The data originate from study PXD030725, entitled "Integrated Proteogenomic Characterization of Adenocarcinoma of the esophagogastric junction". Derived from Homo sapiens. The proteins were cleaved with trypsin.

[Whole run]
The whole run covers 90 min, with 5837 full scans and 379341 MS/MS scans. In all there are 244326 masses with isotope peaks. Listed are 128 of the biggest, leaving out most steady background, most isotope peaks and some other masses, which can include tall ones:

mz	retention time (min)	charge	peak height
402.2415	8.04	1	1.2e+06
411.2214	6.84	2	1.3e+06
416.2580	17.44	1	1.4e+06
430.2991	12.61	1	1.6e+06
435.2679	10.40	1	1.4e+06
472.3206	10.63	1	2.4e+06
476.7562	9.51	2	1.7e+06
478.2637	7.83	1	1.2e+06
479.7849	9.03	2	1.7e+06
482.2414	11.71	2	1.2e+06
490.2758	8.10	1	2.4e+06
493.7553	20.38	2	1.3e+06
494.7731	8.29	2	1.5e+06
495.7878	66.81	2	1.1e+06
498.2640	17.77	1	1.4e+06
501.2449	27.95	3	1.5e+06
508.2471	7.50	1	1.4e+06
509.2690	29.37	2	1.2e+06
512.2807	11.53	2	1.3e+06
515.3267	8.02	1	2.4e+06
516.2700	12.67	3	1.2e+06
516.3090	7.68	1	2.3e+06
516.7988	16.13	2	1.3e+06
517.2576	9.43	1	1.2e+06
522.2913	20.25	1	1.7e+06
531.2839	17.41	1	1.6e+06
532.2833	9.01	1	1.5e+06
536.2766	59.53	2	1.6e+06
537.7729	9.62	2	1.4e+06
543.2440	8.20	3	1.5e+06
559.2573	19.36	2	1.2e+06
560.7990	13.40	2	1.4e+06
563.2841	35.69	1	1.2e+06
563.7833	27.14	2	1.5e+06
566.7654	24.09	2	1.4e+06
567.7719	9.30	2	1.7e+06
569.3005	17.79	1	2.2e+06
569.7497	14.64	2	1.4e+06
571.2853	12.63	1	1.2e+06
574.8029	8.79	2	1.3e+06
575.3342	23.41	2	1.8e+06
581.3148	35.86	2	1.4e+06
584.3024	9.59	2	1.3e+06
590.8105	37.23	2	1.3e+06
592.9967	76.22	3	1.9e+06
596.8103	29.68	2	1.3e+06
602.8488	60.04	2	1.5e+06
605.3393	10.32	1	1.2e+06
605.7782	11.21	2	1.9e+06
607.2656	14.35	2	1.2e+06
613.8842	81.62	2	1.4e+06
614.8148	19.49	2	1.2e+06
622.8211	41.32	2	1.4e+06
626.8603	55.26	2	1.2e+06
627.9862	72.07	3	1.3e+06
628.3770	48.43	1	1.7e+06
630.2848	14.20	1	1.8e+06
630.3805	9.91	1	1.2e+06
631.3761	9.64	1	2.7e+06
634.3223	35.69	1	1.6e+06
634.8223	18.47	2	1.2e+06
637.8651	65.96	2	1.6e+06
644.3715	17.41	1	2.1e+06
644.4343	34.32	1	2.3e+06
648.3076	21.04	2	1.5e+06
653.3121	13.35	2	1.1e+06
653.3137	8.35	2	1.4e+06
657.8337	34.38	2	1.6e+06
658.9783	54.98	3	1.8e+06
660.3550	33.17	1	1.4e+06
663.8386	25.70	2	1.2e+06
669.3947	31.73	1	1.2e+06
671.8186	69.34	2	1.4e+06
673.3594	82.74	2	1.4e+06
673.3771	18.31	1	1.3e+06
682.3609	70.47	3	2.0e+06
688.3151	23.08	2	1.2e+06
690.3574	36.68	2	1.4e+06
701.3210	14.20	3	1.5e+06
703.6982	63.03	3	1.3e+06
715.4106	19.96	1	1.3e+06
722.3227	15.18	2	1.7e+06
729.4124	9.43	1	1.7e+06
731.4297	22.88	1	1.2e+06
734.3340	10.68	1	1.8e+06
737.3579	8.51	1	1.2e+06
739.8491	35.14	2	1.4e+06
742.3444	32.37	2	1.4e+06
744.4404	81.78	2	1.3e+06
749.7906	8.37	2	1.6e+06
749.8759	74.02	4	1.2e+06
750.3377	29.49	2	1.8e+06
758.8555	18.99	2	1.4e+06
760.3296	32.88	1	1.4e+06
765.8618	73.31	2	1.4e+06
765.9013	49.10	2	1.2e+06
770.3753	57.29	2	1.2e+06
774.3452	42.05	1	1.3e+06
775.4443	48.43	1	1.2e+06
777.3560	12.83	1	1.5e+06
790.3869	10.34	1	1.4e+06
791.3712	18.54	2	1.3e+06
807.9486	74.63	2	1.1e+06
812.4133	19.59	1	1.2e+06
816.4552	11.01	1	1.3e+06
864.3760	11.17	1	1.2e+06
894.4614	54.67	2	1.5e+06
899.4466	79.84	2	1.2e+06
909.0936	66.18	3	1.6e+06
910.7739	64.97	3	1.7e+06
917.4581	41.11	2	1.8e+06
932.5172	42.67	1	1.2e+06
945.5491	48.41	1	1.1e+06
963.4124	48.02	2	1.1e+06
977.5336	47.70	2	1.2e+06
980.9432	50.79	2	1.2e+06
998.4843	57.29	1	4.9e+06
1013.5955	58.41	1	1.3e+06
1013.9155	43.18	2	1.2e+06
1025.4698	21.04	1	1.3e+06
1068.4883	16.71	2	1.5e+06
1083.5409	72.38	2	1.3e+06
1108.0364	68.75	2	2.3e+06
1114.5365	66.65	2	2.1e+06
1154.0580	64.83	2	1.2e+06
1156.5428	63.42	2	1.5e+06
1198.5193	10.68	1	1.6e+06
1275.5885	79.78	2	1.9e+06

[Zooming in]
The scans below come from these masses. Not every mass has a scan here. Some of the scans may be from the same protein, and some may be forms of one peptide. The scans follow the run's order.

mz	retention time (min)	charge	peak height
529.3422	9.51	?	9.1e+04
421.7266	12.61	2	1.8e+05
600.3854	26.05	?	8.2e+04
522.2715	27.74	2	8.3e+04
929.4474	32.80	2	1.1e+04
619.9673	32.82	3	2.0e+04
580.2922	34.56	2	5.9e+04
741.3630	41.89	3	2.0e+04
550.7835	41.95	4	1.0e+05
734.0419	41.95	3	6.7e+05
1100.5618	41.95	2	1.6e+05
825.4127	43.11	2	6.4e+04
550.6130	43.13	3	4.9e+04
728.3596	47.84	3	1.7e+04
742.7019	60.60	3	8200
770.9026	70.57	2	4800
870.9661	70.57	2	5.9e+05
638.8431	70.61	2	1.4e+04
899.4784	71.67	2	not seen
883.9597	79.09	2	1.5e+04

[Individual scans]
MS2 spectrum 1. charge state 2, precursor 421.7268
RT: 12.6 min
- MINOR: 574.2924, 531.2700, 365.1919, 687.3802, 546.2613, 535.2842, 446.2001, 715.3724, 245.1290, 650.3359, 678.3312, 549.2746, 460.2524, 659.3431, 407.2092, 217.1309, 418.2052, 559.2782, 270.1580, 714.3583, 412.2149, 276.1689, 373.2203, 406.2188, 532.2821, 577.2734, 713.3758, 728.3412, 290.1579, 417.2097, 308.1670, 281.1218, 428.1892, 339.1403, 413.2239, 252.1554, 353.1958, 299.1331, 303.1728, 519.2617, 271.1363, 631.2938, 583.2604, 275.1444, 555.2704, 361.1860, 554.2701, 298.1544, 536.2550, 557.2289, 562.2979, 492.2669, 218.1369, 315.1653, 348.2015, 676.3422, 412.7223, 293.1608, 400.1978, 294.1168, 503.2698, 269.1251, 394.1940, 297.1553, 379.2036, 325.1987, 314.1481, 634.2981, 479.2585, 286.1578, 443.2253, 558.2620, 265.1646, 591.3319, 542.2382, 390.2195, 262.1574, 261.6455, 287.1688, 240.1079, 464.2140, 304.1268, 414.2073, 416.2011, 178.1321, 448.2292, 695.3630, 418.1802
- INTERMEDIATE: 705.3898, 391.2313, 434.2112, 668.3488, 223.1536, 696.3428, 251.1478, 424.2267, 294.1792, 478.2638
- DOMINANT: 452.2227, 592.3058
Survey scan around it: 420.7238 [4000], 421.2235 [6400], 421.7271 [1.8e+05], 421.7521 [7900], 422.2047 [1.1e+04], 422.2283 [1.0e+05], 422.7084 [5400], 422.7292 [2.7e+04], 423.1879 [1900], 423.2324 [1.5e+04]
Fragment ions: y2 at 294.1792; y3 at 391.2313; y4 at 478.2638; y5 at 535.2842; y6 at 592.3058; y7 at 705.3898; y7^2 at 353.1958; b2 at 251.1478; b3 at 308.1670; b4 at 365.1919; b5 at 452.2227; b6 at 549.2746; b6^2 at 275.1444; b7 at 696.3428; y2-18 at 276.1689; y3-18 at 373.2203; y4-18 at 460.2524; y6-18 at 574.2924; y7-18 at 687.3802; b3-18 at 290.1579; b5-18 at 434.2112; b6-18 at 531.2700; b7-18 at 678.3312; a2 at 223.1536; a5 at 424.2267; a7 at 668.3488; prec-18^2 at 412.7223; internal PF-28 at 217.1309; internal PF at 245.1290; internal GGSP at 299.1331; internal IGGS at 315.1653
Best match: HIGGSPFK
Certainty: 0.99
Source protein: Filamin-A (FLNA, P21333)

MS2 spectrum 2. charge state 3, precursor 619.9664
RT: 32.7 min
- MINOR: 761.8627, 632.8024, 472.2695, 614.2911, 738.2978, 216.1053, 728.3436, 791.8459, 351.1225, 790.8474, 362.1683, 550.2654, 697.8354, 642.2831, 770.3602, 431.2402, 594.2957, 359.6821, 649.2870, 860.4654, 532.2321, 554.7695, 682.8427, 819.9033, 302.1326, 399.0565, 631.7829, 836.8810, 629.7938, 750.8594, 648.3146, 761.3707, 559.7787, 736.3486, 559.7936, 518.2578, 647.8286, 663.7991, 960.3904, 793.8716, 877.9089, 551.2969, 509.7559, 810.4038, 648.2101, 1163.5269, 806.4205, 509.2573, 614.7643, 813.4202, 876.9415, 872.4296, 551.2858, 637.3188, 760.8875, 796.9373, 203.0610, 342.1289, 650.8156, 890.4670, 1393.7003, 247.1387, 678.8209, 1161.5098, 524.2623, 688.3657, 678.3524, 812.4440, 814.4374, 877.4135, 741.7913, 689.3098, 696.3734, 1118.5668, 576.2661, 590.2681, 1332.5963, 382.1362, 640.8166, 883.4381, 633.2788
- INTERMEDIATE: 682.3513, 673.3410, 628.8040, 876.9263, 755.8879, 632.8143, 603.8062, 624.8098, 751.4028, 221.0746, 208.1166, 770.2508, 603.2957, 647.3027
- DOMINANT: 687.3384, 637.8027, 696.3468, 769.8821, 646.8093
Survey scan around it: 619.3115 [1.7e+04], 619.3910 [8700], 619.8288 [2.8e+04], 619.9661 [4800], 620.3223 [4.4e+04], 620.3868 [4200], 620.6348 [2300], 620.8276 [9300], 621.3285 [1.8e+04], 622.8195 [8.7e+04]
Fragment ions: y2 at 221.0746; b5 at 551.2969; b7 at 751.4028; b9^2 at 509.2573; b10 at 1118.5668; b10^2 at 559.7787; b11^2 at 603.2957; b12^2 at 646.8093; b13^2 at 696.3468; b14^2 at 769.8821; b16^2 at 876.9263; y3-18 at 302.1326; b11-18^2 at 594.2957; b12-18^2 at 637.8027; b13-18^2 at 687.3384; b14-18^2 at 760.8875; b14-17^2 at 761.3707; b15-18^2 at 810.4038; prec-17^3 at 614.2911; internal FVD at 362.1683; b9^2 M+1 at 509.7559
Best match: LVSNHSLHETSSVFVDS
Certainty: 0.99
Source protein: Filamin-A (FLNA, P21333)

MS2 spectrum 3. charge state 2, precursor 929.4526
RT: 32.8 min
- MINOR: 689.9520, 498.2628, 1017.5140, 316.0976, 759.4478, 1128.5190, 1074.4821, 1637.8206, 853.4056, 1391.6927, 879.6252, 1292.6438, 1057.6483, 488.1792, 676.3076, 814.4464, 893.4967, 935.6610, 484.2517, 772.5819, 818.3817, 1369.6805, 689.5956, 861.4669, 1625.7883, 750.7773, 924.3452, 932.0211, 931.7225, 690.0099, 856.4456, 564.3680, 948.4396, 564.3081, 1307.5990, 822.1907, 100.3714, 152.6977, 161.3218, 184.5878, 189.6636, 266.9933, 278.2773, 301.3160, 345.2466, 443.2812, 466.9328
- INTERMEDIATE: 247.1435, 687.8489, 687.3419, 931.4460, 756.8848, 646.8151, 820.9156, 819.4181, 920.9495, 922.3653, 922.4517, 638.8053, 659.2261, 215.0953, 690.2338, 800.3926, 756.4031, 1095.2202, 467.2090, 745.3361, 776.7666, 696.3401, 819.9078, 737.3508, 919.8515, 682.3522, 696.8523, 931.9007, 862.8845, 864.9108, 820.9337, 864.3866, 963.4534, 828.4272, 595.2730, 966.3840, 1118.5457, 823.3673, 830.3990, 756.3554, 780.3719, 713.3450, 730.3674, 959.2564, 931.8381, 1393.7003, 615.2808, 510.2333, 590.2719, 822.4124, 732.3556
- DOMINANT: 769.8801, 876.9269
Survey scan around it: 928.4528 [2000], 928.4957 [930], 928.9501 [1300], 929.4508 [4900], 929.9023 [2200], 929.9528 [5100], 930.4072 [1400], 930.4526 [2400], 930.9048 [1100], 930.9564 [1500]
Same neutral mass as scan 2, in a different charge state and at about the same time. Recurring here: scan 2's b10, b12^2, b13^2, b14^2 and b16^2.
Fragment ions: y4 at 467.2090; y12 at 1307.5990; y15^2 at 823.3673; b9 at 1017.5140; b10 at 1118.5457; b12 at 1292.6438; b12^2 at 646.8151; b13 at 1391.6927; b13^2 at 696.3401; b14^2 at 769.8801; b15 at 1637.8206; b15^2 at 819.4181; b16^2 at 876.9269; y16-17^2 at 864.3866; b13-18^2 at 687.3419; b13-17^2 at 687.8489; prec-17^2 at 920.9495
Best match: LVSNHSLHETSSVFVDS
Certainty: 0.98
Source protein: Filamin-A (FLNA, P21333)

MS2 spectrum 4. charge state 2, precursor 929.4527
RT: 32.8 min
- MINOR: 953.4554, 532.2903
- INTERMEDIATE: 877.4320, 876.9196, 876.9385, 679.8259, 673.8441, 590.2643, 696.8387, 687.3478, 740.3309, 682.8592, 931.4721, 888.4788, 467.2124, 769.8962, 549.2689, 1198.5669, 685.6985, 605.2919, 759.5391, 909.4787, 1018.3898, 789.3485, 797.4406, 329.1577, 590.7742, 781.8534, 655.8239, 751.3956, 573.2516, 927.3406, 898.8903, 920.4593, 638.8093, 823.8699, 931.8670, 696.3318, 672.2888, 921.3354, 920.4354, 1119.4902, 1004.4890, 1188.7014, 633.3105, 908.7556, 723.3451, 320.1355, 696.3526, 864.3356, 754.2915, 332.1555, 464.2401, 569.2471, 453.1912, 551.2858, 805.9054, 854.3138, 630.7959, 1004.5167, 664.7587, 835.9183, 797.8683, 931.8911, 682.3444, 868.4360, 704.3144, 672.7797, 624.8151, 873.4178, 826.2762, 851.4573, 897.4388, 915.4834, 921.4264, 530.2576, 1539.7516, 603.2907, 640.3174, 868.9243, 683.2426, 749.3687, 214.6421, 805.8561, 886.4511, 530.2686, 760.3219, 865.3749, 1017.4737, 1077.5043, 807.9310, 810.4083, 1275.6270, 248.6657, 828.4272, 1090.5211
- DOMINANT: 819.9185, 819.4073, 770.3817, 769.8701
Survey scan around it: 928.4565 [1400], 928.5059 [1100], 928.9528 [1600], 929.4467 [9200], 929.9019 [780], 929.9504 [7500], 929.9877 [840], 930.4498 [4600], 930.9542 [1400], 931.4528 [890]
The same precursor as scan 3 and at about the same time. Shared peaks include that scan's b13^2, b14^2, b15^2, b16^2 and y4.
Fragment ions: y4 at 467.2124; b5 at 551.2858; b7 at 751.3956; b8 at 888.4788; b11^2 at 603.2907; b13^2 at 696.3526; b14^2 at 769.8962; b15^2 at 819.4073; b16^2 at 876.9385; b13-18^2 at 687.3478; b15-18^2 at 810.4083; prec-18^2 at 920.4354
Best match: LVSNHSLHETSSVFVDS
Certainty: 0.98
Source protein: Filamin-A (FLNA, P21333)

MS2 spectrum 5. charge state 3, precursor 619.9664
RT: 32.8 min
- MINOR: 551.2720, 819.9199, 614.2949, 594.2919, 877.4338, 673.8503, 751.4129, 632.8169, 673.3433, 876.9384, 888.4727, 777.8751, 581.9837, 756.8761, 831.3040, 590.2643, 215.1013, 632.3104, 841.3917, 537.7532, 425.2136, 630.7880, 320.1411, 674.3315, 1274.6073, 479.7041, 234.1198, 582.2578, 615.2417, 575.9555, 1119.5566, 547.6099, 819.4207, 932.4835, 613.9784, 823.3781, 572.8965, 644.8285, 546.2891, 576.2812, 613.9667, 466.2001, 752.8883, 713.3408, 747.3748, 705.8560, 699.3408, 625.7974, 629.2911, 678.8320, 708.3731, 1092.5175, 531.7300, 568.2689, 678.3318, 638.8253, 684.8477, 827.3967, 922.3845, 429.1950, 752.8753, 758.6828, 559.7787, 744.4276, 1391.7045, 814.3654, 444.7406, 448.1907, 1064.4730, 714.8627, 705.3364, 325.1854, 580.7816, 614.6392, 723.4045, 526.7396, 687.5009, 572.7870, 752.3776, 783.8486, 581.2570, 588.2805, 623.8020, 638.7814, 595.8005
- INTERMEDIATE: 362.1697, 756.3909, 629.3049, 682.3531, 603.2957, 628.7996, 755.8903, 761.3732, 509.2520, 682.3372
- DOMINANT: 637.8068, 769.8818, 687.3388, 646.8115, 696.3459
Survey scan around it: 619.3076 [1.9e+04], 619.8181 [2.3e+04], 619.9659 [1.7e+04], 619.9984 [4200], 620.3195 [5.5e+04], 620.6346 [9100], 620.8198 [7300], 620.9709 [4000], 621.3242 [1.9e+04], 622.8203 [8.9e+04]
Same precursor as scan 2 and at about the same time. Shared peaks include that scan's b7, b9^2, b10^2, b11^2, b12^2, b13^2, b14^2 and b16^2.
Fragment ions: y3 at 320.1411; y8 at 841.3917; y15^2 at 823.3781; b7 at 751.4129; b8 at 888.4727; b8^2 at 444.7406; b9^2 at 509.2520; b10^2 at 559.7787; b11^2 at 603.2957; b12^2 at 646.8115; b13 at 1391.7045; b13^2 at 696.3459; b14^2 at 769.8818; b15^2 at 819.4207; b16^2 at 876.9384; y15-18^2 at 814.3654; b10-17^2 at 551.2720; b11-18^2 at 594.2919; b12-18 at 1274.6073; b12-18^2 at 637.8068; b13-18^2 at 687.3388; b14-17^2 at 761.3732; prec-18^3 at 613.9667; prec-17^3 at 614.2949; internal VD at 215.1013; internal FVD at 362.1697; b16^2 M+1 at 877.4338
Best match: LVSNHSLHETSSVFVDS
Certainty: 0.99
Source protein: Filamin-A (FLNA, P21333)

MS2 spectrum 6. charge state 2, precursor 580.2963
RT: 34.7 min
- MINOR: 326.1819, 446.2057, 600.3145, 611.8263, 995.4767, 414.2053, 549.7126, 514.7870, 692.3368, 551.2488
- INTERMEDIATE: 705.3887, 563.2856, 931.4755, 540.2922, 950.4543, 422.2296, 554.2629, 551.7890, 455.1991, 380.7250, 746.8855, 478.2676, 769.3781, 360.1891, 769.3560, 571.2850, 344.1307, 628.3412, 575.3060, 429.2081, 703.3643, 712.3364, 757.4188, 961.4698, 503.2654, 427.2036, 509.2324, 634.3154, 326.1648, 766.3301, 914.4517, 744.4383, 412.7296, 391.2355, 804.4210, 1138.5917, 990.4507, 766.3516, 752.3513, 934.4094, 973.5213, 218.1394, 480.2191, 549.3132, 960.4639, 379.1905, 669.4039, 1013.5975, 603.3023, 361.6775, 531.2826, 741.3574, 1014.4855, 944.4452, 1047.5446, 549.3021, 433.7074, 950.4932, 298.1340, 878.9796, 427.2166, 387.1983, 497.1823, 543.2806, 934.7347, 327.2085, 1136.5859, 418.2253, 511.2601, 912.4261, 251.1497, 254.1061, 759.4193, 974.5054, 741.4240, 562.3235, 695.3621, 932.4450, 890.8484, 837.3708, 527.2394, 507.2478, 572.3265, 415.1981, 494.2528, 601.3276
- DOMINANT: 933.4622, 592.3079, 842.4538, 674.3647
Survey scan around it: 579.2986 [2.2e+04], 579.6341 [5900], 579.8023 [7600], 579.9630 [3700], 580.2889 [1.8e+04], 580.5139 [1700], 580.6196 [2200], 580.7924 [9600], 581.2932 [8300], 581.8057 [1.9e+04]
Compared with scan 1, this peptide measures about 317.14 Da heavier. Shared peaks include that scan's y3, y4, y6 and y7. Shifted by that mass, divided by the ion's charge: scan 1's b5 to 769.3560 (b8 here), b6^2 to 433.7074 (b9^2 here).
Fragment ions: y3 at 391.2355; y4 at 478.2676; y6 at 592.3079; y7 at 705.3887; y8 at 842.4538; y9^2 at 503.2654; y10^2 at 551.7890; b4 at 455.1991; b8 at 769.3560; b9^2 at 433.7074; b10^2 at 507.2478; y8-18^2 at 412.7296; y9-18^2 at 494.2528; y10-17^2 at 543.2806; b10-18 at 995.4767; prec-18^2 at 571.2850
Best match: GPYHIGGSPFK
Certainty: 0.99
Source protein: Filamin-A (FLNA, P21333)

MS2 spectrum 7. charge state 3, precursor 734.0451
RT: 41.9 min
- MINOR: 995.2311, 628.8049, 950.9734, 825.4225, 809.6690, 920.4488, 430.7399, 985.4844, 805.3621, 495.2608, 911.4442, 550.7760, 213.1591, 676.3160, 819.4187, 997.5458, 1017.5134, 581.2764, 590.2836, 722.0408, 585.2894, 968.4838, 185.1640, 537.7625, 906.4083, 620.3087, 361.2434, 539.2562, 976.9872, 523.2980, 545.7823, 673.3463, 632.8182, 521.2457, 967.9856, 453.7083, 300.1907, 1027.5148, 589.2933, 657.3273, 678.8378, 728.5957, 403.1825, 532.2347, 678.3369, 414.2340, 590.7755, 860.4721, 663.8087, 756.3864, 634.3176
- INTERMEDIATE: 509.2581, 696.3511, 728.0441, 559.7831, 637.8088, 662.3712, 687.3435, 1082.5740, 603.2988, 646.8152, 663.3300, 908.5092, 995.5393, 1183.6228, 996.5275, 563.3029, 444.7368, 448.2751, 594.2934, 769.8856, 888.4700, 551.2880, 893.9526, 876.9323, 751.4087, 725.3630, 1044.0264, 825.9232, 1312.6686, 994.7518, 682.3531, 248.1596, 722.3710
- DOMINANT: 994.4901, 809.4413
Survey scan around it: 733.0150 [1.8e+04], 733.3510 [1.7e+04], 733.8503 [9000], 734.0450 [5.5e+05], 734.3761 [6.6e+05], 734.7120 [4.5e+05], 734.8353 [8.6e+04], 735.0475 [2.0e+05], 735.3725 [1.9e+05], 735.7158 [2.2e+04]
Against scan 4, the neutral mass is about 342.22 Da heavier. The peaks in common include that scan's b5, b7, b8, b11^2, b13^2, b14^2, b15^2 and b16^2. Moved by the same mass: that scan's y4 to 809.4413 (y7 here).
Fragment ions: y2 at 248.1596; y3 at 361.2434; y4 at 448.2751; y5 at 563.3029; y6 at 662.3712; y7 at 809.4413; y8 at 908.5092; y9 at 995.5393; y10 at 1082.5740; y11 at 1183.6228; y12 at 1312.6686; y13^2 at 725.3630; y15^2 at 825.4225; y16^2 at 893.9526; y17^2 at 950.9734; y17^3 at 634.3176; y18^2 at 994.4901; y18^3 at 663.3300; y19^2 at 1044.0264; b2 at 213.1591; b3 at 300.1907; b4 at 414.2340; b5 at 551.2880; b7 at 751.4087; b8 at 888.4700; b8^2 at 444.7368; b9 at 1017.5134; b9^2 at 509.2581; b10^2 at 559.7831; b11^2 at 603.2988; b12^2 at 646.8152; b13^2 at 696.3511; b14^2 at 769.8856; b15^2 at 819.4187; b16^2 at 876.9323; b17^2 at 920.4488; b18^2 at 976.9872; b19^2 at 1027.5148; y18-18^2 at 985.4844; b6-18 at 620.3087; b10-18^2 at 550.7760; b11-18^2 at 594.2934; b12-18^2 at 637.8088; b13-18^2 at 687.3435; b17-18^2 at 911.4442; b18-18^2 at 967.9856; b18-17^2 at 968.4838; a2 at 185.1640; a5 at 523.2980; a8 at 860.4721; prec-18^3 at 728.0441; y15^2 M+1 at 825.9232
Best match: LVSNHSLHETSSVFVDSLTK
Certainty: 0.99
Source protein: Filamin-A (FLNA, P21333)

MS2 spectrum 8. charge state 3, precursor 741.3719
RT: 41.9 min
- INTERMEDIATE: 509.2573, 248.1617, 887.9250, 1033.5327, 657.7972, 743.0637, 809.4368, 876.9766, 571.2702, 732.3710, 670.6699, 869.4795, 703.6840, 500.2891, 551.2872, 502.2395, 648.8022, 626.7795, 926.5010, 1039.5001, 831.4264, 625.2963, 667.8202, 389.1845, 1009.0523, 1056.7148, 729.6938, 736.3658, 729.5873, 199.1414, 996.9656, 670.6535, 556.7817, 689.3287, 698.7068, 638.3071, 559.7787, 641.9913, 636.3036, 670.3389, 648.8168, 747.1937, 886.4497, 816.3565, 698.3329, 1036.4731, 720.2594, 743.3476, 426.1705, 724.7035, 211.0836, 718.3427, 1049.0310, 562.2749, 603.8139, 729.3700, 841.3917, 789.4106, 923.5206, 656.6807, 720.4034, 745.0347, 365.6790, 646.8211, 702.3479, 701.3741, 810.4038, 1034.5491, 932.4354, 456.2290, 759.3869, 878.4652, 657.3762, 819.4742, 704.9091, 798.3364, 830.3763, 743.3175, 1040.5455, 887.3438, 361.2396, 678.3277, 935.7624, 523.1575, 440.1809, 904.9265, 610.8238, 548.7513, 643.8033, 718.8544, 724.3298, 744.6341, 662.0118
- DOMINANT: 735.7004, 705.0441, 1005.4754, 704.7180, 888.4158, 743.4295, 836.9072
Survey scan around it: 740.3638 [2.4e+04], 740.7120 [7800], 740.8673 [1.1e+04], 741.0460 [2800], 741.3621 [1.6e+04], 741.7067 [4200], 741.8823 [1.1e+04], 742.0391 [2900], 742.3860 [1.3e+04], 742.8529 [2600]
Relative to scan 7, the neutral mass is about 21.98 Da heavier. The peaks in common include scan 7's b5, b9^2, b10^2, b12^2, y2 and y3. Shifted by that mass, divided by the ion's charge: scan 7's b16^2 to 887.9250, y7 to 831.4264, y13^2 to 736.3658, y16^2 to 904.9265, y18^2 to 1005.4754.
Fragment ions: y2 at 248.1617; y3 at 361.2396; y7 at 831.4264; y12^2 at 667.8202; y13^2 at 736.3658; y16^2 at 904.9265; y18^2 at 1005.4754; y18^3 at 670.6535; b5 at 551.2872; b9^2 at 509.2573; b10^2 at 559.7787; b12^2 at 646.8211; b16^2 at 887.9250; y18-17^2 at 996.9656; b12-17^2 at 638.3071; b15-18^2 at 810.4038; prec-17^3 at 735.7004; internal SNHS at 426.1705
Best match: LVSNHSLHETSSVFVDSLTK with a sodium ion in place of a proton (+21.982 Da) (unlocalised)
Certainty: 0.90
Source protein: Filamin-A (FLNA, P21333)

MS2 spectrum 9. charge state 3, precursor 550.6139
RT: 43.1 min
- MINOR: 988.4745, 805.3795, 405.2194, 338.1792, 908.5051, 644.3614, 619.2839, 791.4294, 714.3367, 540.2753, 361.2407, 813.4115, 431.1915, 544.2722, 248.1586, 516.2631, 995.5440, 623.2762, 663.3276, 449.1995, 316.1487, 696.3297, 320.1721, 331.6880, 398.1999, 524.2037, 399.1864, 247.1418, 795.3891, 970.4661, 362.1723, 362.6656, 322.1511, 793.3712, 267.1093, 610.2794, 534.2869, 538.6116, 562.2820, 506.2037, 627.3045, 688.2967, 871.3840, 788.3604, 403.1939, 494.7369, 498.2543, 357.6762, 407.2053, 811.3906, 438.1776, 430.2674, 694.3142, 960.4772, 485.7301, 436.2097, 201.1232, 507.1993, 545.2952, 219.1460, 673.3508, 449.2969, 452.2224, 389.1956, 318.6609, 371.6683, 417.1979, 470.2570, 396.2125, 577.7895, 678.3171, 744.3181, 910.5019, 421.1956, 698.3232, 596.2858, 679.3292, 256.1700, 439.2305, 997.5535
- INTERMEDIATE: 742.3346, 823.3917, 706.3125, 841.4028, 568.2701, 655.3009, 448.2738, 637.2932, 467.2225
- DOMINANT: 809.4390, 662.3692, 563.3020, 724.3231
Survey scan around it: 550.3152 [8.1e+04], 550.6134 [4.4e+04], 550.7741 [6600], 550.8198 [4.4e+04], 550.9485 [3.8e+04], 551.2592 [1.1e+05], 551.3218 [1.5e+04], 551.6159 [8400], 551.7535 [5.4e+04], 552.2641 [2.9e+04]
Compared with scan 7, the neutral mass is about 550.29 Da lighter. Shared peaks include scan 7's y2, y3, y4, y5, y6, y7, y8 and y9. Moved by the same mass, divided by the ion's charge: scan 7's b8 to 338.1792 (b3 here), b9 to 467.2225 (b4 here), b12^2 to 371.6683 (b7^2 here), b14^2 to 494.7369 (b9^2 here), b15^2 to 544.2722 (b10^2 here).
Fragment ions: y2 at 248.1586; y3 at 361.2407; y4 at 448.2738; y5 at 563.3020; y6 at 662.3692; y6^2 at 331.6880; y7 at 809.4390; y7^2 at 405.2194; y8 at 908.5051; y9 at 995.5440; b2 at 201.1232; b3 at 338.1792; b4 at 467.2225; b5 at 568.2701; b6 at 655.3009; b7 at 742.3346; b7^2 at 371.6683; b8 at 841.4028; b9 at 988.4745; b9^2 at 494.7369; b10^2 at 544.2722; y4-18 at 430.2674; y5-18 at 545.2952; y6-18 at 644.3614; y7-18 at 791.4294; y7-18^2 at 396.2125; b3-18 at 320.1721; b6-18 at 637.2932; b7-18 at 724.3231; b7-18^2 at 362.6656; b8-18 at 823.3917; b9-18 at 970.4661; b9-18^2 at 485.7301; a4 at 439.2305; a5 at 540.2753; a6 at 627.3045; a7 at 714.3367; a8 at 813.4115; a9 at 960.4772; internal VF-28 at 219.1460; internal VF at 247.1418; internal HE at 267.1093; internal DSL at 316.1487; internal FVD at 362.1723; internal DSLT at 417.1979; internal FVDS at 449.1995
Best match: SLHETSSVFVDSLTK
Certainty: 0.99
Source protein: Filamin-A (FLNA, P21333)

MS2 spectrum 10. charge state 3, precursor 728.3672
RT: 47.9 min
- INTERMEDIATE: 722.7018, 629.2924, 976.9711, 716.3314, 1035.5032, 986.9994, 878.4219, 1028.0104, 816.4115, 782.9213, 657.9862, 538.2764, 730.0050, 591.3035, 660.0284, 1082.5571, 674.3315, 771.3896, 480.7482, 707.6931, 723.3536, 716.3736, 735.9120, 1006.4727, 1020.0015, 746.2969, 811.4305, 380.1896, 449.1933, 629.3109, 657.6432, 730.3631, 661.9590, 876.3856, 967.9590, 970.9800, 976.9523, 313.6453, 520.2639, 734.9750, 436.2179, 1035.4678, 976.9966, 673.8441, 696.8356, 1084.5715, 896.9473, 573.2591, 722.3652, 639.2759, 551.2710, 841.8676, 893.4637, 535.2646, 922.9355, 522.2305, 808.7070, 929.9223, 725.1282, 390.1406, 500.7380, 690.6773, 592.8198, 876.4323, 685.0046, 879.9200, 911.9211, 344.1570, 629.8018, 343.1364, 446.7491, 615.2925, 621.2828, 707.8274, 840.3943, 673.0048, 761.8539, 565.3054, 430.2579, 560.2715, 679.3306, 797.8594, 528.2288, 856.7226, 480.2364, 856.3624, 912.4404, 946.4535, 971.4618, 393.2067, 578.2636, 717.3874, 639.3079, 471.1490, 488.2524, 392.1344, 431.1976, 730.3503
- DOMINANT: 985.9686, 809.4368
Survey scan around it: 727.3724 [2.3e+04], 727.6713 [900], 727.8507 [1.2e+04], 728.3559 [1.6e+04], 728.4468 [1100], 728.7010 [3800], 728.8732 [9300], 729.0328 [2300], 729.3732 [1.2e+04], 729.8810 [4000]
Fragment ions: y7 at 809.4368; y10 at 1082.5571; y18^2 at 985.9686; y18^3 at 657.6432; y19^2 at 1035.5032; b6 at 621.2828; b8^2 at 436.2179; b9^2 at 500.7380; b10^2 at 551.2710; b17^2 at 911.9211; y4-18 at 430.2579; y15-18^2 at 816.4115; y18-18^2 at 976.9711; b7-18 at 716.3736; b12-18^2 at 629.2924; b13-17^2 at 679.3306; prec-18^3 at 722.3652; prec-17^3 at 722.7018; internal LHE at 380.1896
Best match: LVSN(-17.03)HSLHETSSVFVDSLTK
Certainty: 0.35
Source protein: Filamin-A (FLNA, P21333), if the peptide is right

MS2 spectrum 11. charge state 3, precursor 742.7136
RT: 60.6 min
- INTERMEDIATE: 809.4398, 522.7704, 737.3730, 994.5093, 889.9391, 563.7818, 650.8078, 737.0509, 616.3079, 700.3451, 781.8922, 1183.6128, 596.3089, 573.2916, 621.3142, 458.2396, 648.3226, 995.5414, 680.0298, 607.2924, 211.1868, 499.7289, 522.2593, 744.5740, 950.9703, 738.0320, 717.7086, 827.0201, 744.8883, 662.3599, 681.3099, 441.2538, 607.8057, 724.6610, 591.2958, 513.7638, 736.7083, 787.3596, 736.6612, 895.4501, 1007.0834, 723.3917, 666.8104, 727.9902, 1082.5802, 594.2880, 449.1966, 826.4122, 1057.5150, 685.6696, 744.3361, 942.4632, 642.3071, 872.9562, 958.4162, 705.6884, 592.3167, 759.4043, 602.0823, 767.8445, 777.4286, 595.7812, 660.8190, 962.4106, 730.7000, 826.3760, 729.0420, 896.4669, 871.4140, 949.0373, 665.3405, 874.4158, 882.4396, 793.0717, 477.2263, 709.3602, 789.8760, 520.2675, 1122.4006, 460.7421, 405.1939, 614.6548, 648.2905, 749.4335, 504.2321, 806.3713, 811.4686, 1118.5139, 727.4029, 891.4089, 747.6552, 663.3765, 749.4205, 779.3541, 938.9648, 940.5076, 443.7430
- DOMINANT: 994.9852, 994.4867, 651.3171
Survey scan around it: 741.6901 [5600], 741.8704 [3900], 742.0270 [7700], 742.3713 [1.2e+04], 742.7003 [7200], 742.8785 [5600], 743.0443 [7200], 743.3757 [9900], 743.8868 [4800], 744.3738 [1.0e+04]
Against scan 7, this peptide measures about 26.01 Da heavier. Shared peaks include scan 7's y6, y7, y9, y10, y11, y17^2 and y18^2. Moved by the same mass, divided by the ion's charge: scan 7's b7 to 777.4286, b9^2 to 522.2593, b11^2 to 616.3079, b13^2 to 709.3602, b16^2 to 889.9391.
Fragment ions: y6 at 662.3599; y7 at 809.4398; y9 at 995.5414; y10 at 1082.5802; y11 at 1183.6128; y11^2 at 592.3167; y14^2 at 781.8922; y17^2 at 950.9703; y18^2 at 994.4867; b7 at 777.4286; b9^2 at 522.2593; b11^2 at 616.3079; b13^2 at 709.3602; b16^2 at 889.9391; y12-17^2 at 648.3226; y17-17^2 at 942.4632; b7-18 at 759.4043; b8-18 at 896.4669; b9-17^2 at 513.7638; b10-18^2 at 563.7818; b11-18^2 at 607.2924; b11-17^2 at 607.8057; b12-18^2 at 650.8078; b12-17^2 at 651.3171; b13-18^2 at 700.3451; a7 at 749.4335; prec-18^3 at 736.7083; prec-17^3 at 737.0509; y18^2 M+1 at 994.9852
Best match: (+26.02)-LVSNHSLHETSSVFVDSLTK
Certainty: 0.85
Source protein: Filamin-A (FLNA, P21333)

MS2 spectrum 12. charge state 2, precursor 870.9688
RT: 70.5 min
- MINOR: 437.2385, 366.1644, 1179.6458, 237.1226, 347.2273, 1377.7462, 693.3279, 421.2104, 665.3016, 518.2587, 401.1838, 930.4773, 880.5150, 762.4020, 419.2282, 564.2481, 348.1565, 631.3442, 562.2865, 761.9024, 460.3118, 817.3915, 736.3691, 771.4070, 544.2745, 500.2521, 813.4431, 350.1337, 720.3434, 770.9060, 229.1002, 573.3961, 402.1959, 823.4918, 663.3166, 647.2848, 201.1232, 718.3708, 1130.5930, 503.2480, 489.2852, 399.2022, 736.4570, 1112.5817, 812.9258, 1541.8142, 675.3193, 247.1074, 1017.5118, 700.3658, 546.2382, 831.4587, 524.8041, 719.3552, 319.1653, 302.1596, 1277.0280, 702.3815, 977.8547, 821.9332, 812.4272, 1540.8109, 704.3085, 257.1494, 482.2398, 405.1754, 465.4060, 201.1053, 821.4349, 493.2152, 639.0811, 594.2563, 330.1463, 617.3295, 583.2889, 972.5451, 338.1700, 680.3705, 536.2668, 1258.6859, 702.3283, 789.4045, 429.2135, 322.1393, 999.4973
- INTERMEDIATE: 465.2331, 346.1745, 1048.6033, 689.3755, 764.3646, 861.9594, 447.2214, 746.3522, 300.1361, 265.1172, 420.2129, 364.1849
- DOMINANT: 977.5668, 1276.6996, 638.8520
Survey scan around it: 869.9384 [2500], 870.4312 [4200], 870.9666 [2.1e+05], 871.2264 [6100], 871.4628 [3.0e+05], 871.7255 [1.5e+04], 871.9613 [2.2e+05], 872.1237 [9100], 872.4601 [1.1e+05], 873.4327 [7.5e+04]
Fragment ions: y3 at 347.2273; y4 at 460.3118; y5 at 573.3961; y6 at 736.4570; y7 at 823.4918; y8 at 880.5150; y9 at 977.5668; y9^2 at 489.2852; y10 at 1048.6033; y10^2 at 524.8041; y11 at 1179.6458; y12 at 1276.6996; y12^2 at 638.8520; y13 at 1377.7462; y13^2 at 689.3755; y14 at 1540.8109; y14^2 at 770.9060; y15^2 at 821.4349; b2 at 201.1232; b3 at 364.1849; b4 at 465.2331; b5 at 562.2865; b6 at 693.3279; b7 at 764.3646; y12-18 at 1258.6859; y13-18^2 at 680.3705; y14-18^2 at 761.9024; y14-17^2 at 762.4020; y15-18^2 at 812.4272; y15-17^2 at 812.9258; b3-18 at 346.1745; b4-18 at 447.2214; b5-18 at 544.2745; b6-18 at 675.3193; b7-18 at 746.3522; a4 at 437.2385; a7 at 736.3691; prec-18^2 at 861.9594; internal PM-28 at 201.1053; internal PM at 229.1002; internal TY-28 at 237.1226; internal TY-18 at 247.1074; internal TY at 265.1172; internal PMA at 300.1361; internal TPM at 330.1463; internal TYT-18 at 348.1565; internal TYT at 366.1644; internal TPMA at 401.1838; internal PGSY at 405.1754; internal GSYL at 421.2104; internal YTPM at 493.2152; internal PGSYL at 518.2587; internal PGSYLI at 631.3442; y14^2 M+1 at 771.4070; y15^2 M+1 at 821.9332; y14 M+1 at 1541.8142
Best match: VTYTPMAPGSYLISIK
Certainty: 0.99
Source protein: Filamin-A (FLNA, P21333)

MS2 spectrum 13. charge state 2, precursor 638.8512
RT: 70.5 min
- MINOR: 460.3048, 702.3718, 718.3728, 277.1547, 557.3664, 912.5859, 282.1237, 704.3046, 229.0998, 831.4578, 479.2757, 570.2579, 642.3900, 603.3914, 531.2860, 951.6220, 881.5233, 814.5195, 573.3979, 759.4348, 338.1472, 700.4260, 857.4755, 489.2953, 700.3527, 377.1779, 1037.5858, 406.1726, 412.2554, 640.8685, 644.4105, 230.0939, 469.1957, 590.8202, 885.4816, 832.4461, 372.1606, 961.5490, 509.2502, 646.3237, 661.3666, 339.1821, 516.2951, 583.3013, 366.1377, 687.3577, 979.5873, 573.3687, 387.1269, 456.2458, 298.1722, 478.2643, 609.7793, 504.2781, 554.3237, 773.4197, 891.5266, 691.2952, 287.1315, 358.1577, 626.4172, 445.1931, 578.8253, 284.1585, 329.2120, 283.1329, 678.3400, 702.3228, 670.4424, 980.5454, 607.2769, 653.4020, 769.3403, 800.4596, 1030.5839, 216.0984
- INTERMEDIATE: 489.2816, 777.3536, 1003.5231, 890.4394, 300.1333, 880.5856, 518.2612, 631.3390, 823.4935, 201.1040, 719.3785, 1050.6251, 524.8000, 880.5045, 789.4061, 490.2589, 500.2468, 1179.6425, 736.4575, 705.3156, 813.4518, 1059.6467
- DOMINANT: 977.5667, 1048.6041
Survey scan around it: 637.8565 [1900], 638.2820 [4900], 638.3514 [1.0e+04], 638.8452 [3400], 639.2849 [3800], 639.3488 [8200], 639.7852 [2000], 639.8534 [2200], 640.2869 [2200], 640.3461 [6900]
Compared with scan 12, this peptide measures about 464.24 Da lighter. Recurring here: scan 12's y6, y7, y8, y9, y9^2, y10, y10^2 and y11. Moved by the same mass: that scan's b6 to 229.0998 (b2 here), b7 to 300.1333 (b3 here).
Fragment ions: y4 at 460.3048; y5 at 573.3979; y6 at 736.4575; y7 at 823.4935; y7^2 at 412.2554; y8 at 880.5045; y9 at 977.5667; y9^2 at 489.2816; y10 at 1048.6041; y10^2 at 524.8000; y11 at 1179.6425; b2 at 229.0998; b3 at 300.1333; b7 at 704.3046; y3-18 at 329.2120; y10-18 at 1030.5839; y10-17^2 at 516.2951; b3-18 at 282.1237; a2 at 201.1040; internal PGSYL at 518.2612; internal PGSYLI at 631.3390
Best match: PMAPGSYLISIK
Certainty: 0.99
Source protein: Filamin-A (FLNA, P21333)

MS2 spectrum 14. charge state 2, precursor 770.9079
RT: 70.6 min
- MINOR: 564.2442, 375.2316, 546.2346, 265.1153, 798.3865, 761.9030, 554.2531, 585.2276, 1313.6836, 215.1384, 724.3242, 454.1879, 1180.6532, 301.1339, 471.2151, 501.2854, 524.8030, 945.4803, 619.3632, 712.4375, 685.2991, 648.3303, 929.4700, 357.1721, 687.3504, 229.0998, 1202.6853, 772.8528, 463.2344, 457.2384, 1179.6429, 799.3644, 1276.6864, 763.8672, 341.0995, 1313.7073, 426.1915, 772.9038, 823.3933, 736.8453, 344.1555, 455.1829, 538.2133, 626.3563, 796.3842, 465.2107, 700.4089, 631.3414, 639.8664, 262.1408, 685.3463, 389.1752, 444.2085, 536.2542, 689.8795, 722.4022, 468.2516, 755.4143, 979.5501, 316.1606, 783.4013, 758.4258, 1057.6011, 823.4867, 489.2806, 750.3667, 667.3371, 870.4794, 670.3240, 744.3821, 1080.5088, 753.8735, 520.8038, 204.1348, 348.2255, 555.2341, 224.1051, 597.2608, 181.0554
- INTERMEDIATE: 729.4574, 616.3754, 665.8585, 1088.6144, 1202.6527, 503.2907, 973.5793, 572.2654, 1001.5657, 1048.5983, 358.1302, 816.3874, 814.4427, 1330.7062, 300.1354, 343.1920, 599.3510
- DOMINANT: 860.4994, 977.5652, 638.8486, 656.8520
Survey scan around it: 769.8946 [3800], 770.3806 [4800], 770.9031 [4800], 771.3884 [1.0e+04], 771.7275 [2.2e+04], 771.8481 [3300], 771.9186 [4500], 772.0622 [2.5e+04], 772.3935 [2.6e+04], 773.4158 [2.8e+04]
Relative to scan 12, the neutral mass is about 200.12 Da lighter. The two peak together, so the shorter may have broken off the longer in the ion source. Recurring here: that scan's y7, y9, y9^2, y10, y10^2, y11, y12 and y12^2. Moved by the same mass: scan 12's b4 to 265.1153 (b2 here), b7 to 564.2442 (b5 here).
Fragment ions: y7 at 823.4867; y9 at 977.5652; y9^2 at 489.2806; y10 at 1048.5983; y10^2 at 524.8030; y11 at 1179.6429; y12 at 1276.6864; y12^2 at 638.8486; b2 at 265.1153; b5 at 564.2442; b3-18 at 344.1555; b5-18 at 546.2346; a5 at 536.2542; prec-18^2 at 761.9030; y11 M+1 at 1180.6532
Best match: YTPMAPGSYLISIK
Certainty: 0.55
Source protein: Filamin-A (FLNA, P21333), if the peptide is right

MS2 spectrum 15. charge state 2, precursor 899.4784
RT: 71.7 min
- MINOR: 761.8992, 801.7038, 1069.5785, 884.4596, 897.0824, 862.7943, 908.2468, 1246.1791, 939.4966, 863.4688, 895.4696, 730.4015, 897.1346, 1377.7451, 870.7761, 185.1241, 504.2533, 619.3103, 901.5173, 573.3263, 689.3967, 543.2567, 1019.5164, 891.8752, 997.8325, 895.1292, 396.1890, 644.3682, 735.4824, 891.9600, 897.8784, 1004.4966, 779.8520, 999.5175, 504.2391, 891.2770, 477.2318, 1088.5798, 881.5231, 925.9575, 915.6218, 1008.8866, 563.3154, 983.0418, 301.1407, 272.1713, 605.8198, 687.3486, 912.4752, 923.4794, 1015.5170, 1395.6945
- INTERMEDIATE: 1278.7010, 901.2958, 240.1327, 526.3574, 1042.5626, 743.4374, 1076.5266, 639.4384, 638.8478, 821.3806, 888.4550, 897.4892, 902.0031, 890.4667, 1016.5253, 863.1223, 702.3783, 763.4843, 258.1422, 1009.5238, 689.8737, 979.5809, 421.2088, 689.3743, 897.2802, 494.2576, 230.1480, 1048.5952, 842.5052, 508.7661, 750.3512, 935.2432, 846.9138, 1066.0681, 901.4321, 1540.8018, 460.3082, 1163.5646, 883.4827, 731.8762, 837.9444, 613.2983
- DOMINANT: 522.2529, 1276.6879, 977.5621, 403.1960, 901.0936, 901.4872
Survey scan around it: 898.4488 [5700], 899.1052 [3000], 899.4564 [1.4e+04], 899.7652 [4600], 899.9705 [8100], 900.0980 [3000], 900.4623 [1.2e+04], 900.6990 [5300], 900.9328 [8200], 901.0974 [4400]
Fragment ions: y4 at 460.3082; y9 at 977.5621; y10 at 1048.5952; y12 at 1276.6879; y12^2 at 638.8478; y13 at 1377.7451; y13^2 at 689.3743; y14 at 1540.8018; b2 at 258.1422; b3 at 421.2088; b4 at 522.2529; b5 at 619.3103; b6 at 750.3512; b7 at 821.3806; y8-17 at 863.4688; y14-18^2 at 761.8992; b2-18 at 240.1327; b3-18 at 403.1960; b4-18 at 504.2391; a2 at 230.1480; a4 at 494.2576; prec-18^2 at 890.4667; y13^2 M+1 at 689.8737
Best match: (+57.02)-VTYTPMAPGSYLISIK
Certainty: 0.40
Source protein: Filamin-A (FLNA, P21333), if the peptide is right

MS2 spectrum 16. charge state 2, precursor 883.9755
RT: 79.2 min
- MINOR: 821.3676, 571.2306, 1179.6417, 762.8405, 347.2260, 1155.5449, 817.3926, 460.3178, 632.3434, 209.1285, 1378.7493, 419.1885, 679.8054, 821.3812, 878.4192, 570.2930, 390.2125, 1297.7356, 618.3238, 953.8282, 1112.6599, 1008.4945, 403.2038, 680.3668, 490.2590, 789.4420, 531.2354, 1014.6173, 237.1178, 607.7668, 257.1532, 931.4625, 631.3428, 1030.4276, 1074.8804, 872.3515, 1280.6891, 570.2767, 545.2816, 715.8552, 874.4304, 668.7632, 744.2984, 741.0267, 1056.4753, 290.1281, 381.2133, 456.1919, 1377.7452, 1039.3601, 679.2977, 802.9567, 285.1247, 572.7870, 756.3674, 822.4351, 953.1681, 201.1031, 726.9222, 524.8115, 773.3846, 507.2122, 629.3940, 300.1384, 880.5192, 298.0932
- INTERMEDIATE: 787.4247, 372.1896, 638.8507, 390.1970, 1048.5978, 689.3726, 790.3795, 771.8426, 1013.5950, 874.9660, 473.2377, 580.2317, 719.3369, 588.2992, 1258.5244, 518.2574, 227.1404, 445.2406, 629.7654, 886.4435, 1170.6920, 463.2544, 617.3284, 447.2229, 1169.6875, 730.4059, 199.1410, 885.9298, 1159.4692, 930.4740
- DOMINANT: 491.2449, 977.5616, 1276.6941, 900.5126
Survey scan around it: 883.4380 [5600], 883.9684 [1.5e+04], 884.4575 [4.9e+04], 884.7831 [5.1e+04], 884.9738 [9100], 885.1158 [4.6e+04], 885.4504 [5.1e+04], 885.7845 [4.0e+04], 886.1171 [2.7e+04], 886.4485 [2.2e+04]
Compared with scan 12, the neutral mass is about 26.01 Da heavier. The peaks in common include that scan's y9, y10, y10^2, y11, y12, y12^2, y13 and y13^2. Shifted by that mass: scan 12's b2 to 227.1404, b3 to 390.1970, b4 to 491.2449, b5 to 588.2992, b6 to 719.3369.
Fragment ions: y3 at 347.2260; y4 at 460.3178; y8 at 880.5192; y9 at 977.5616; y10 at 1048.5978; y10^2 at 524.8115; y11 at 1179.6417; y12 at 1276.6941; y12^2 at 638.8507; y13 at 1377.7452; y13^2 at 689.3726; b2 at 227.1404; b3 at 390.1970; b4 at 491.2449; b5 at 588.2992; b6 at 719.3369; b7 at 790.3795; y13-18^2 at 680.3668; b2-18 at 209.1285; b3-18 at 372.1896; b4-18 at 473.2377; b5-18 at 570.2930; a2 at 199.1410; a4 at 463.2544; prec-18^2 at 874.9660; internal PMA at 300.1384; internal PGSYL at 518.2574; internal PGSYLI at 631.3428
Best match: (+26.02)-VTYTPMAPGSYLISIK
Certainty: 0.90
Source protein: Filamin-A (FLNA, P21333)

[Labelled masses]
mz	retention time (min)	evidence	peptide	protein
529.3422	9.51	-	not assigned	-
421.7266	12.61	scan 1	HIGGSPFK	FLNA
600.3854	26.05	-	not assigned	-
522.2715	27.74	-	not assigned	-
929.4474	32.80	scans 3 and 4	LVSNHSLHETSSVFVDS	FLNA
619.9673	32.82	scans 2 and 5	LVSNHSLHETSSVFVDS	FLNA
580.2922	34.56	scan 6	GPYHIGGSPFK	FLNA
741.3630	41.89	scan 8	LVSNHSLHETSSVFVDSLTK and a sodium ion in place of a proton (+21.982 Da), position not fixed by the fragments	FLNA
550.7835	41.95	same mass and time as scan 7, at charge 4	LVSNHSLHETSSVFVDSLTK	FLNA
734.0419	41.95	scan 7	LVSNHSLHETSSVFVDSLTK	FLNA
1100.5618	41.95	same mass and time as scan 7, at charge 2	LVSNHSLHETSSVFVDSLTK	FLNA
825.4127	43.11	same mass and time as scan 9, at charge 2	SLHETSSVFVDSLTK	FLNA
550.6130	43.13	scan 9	SLHETSSVFVDSLTK	FLNA
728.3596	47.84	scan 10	LVSN(-17.03)HSLHETSSVFVDSLTK (only a guess)	FLNA, if the peptide is right
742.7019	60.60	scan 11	(+26.02)-LVSNHSLHETSSVFVDSLTK	FLNA
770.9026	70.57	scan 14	YTPMAPGSYLISIK (uncertain)	FLNA, if the peptide is right
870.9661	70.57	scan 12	VTYTPMAPGSYLISIK	FLNA
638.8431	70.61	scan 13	PMAPGSYLISIK	FLNA
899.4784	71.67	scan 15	(+57.02)-VTYTPMAPGSYLISIK (only a guess)	FLNA, if the peptide is right
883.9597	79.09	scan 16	(+26.02)-VTYTPMAPGSYLISIK	FLNA

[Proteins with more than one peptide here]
- Scans 1, 2, 3, 4, 5, 6, 7, 8, 9, 11, 12, 13 and 16: 7 peptides of Filamin-A (FLNA, P21333). These scans cover residues 2485-2500, 2503-2513 and 2521-2540 of its 2647 residues. Scans 10, 14 and 15 may belong here too.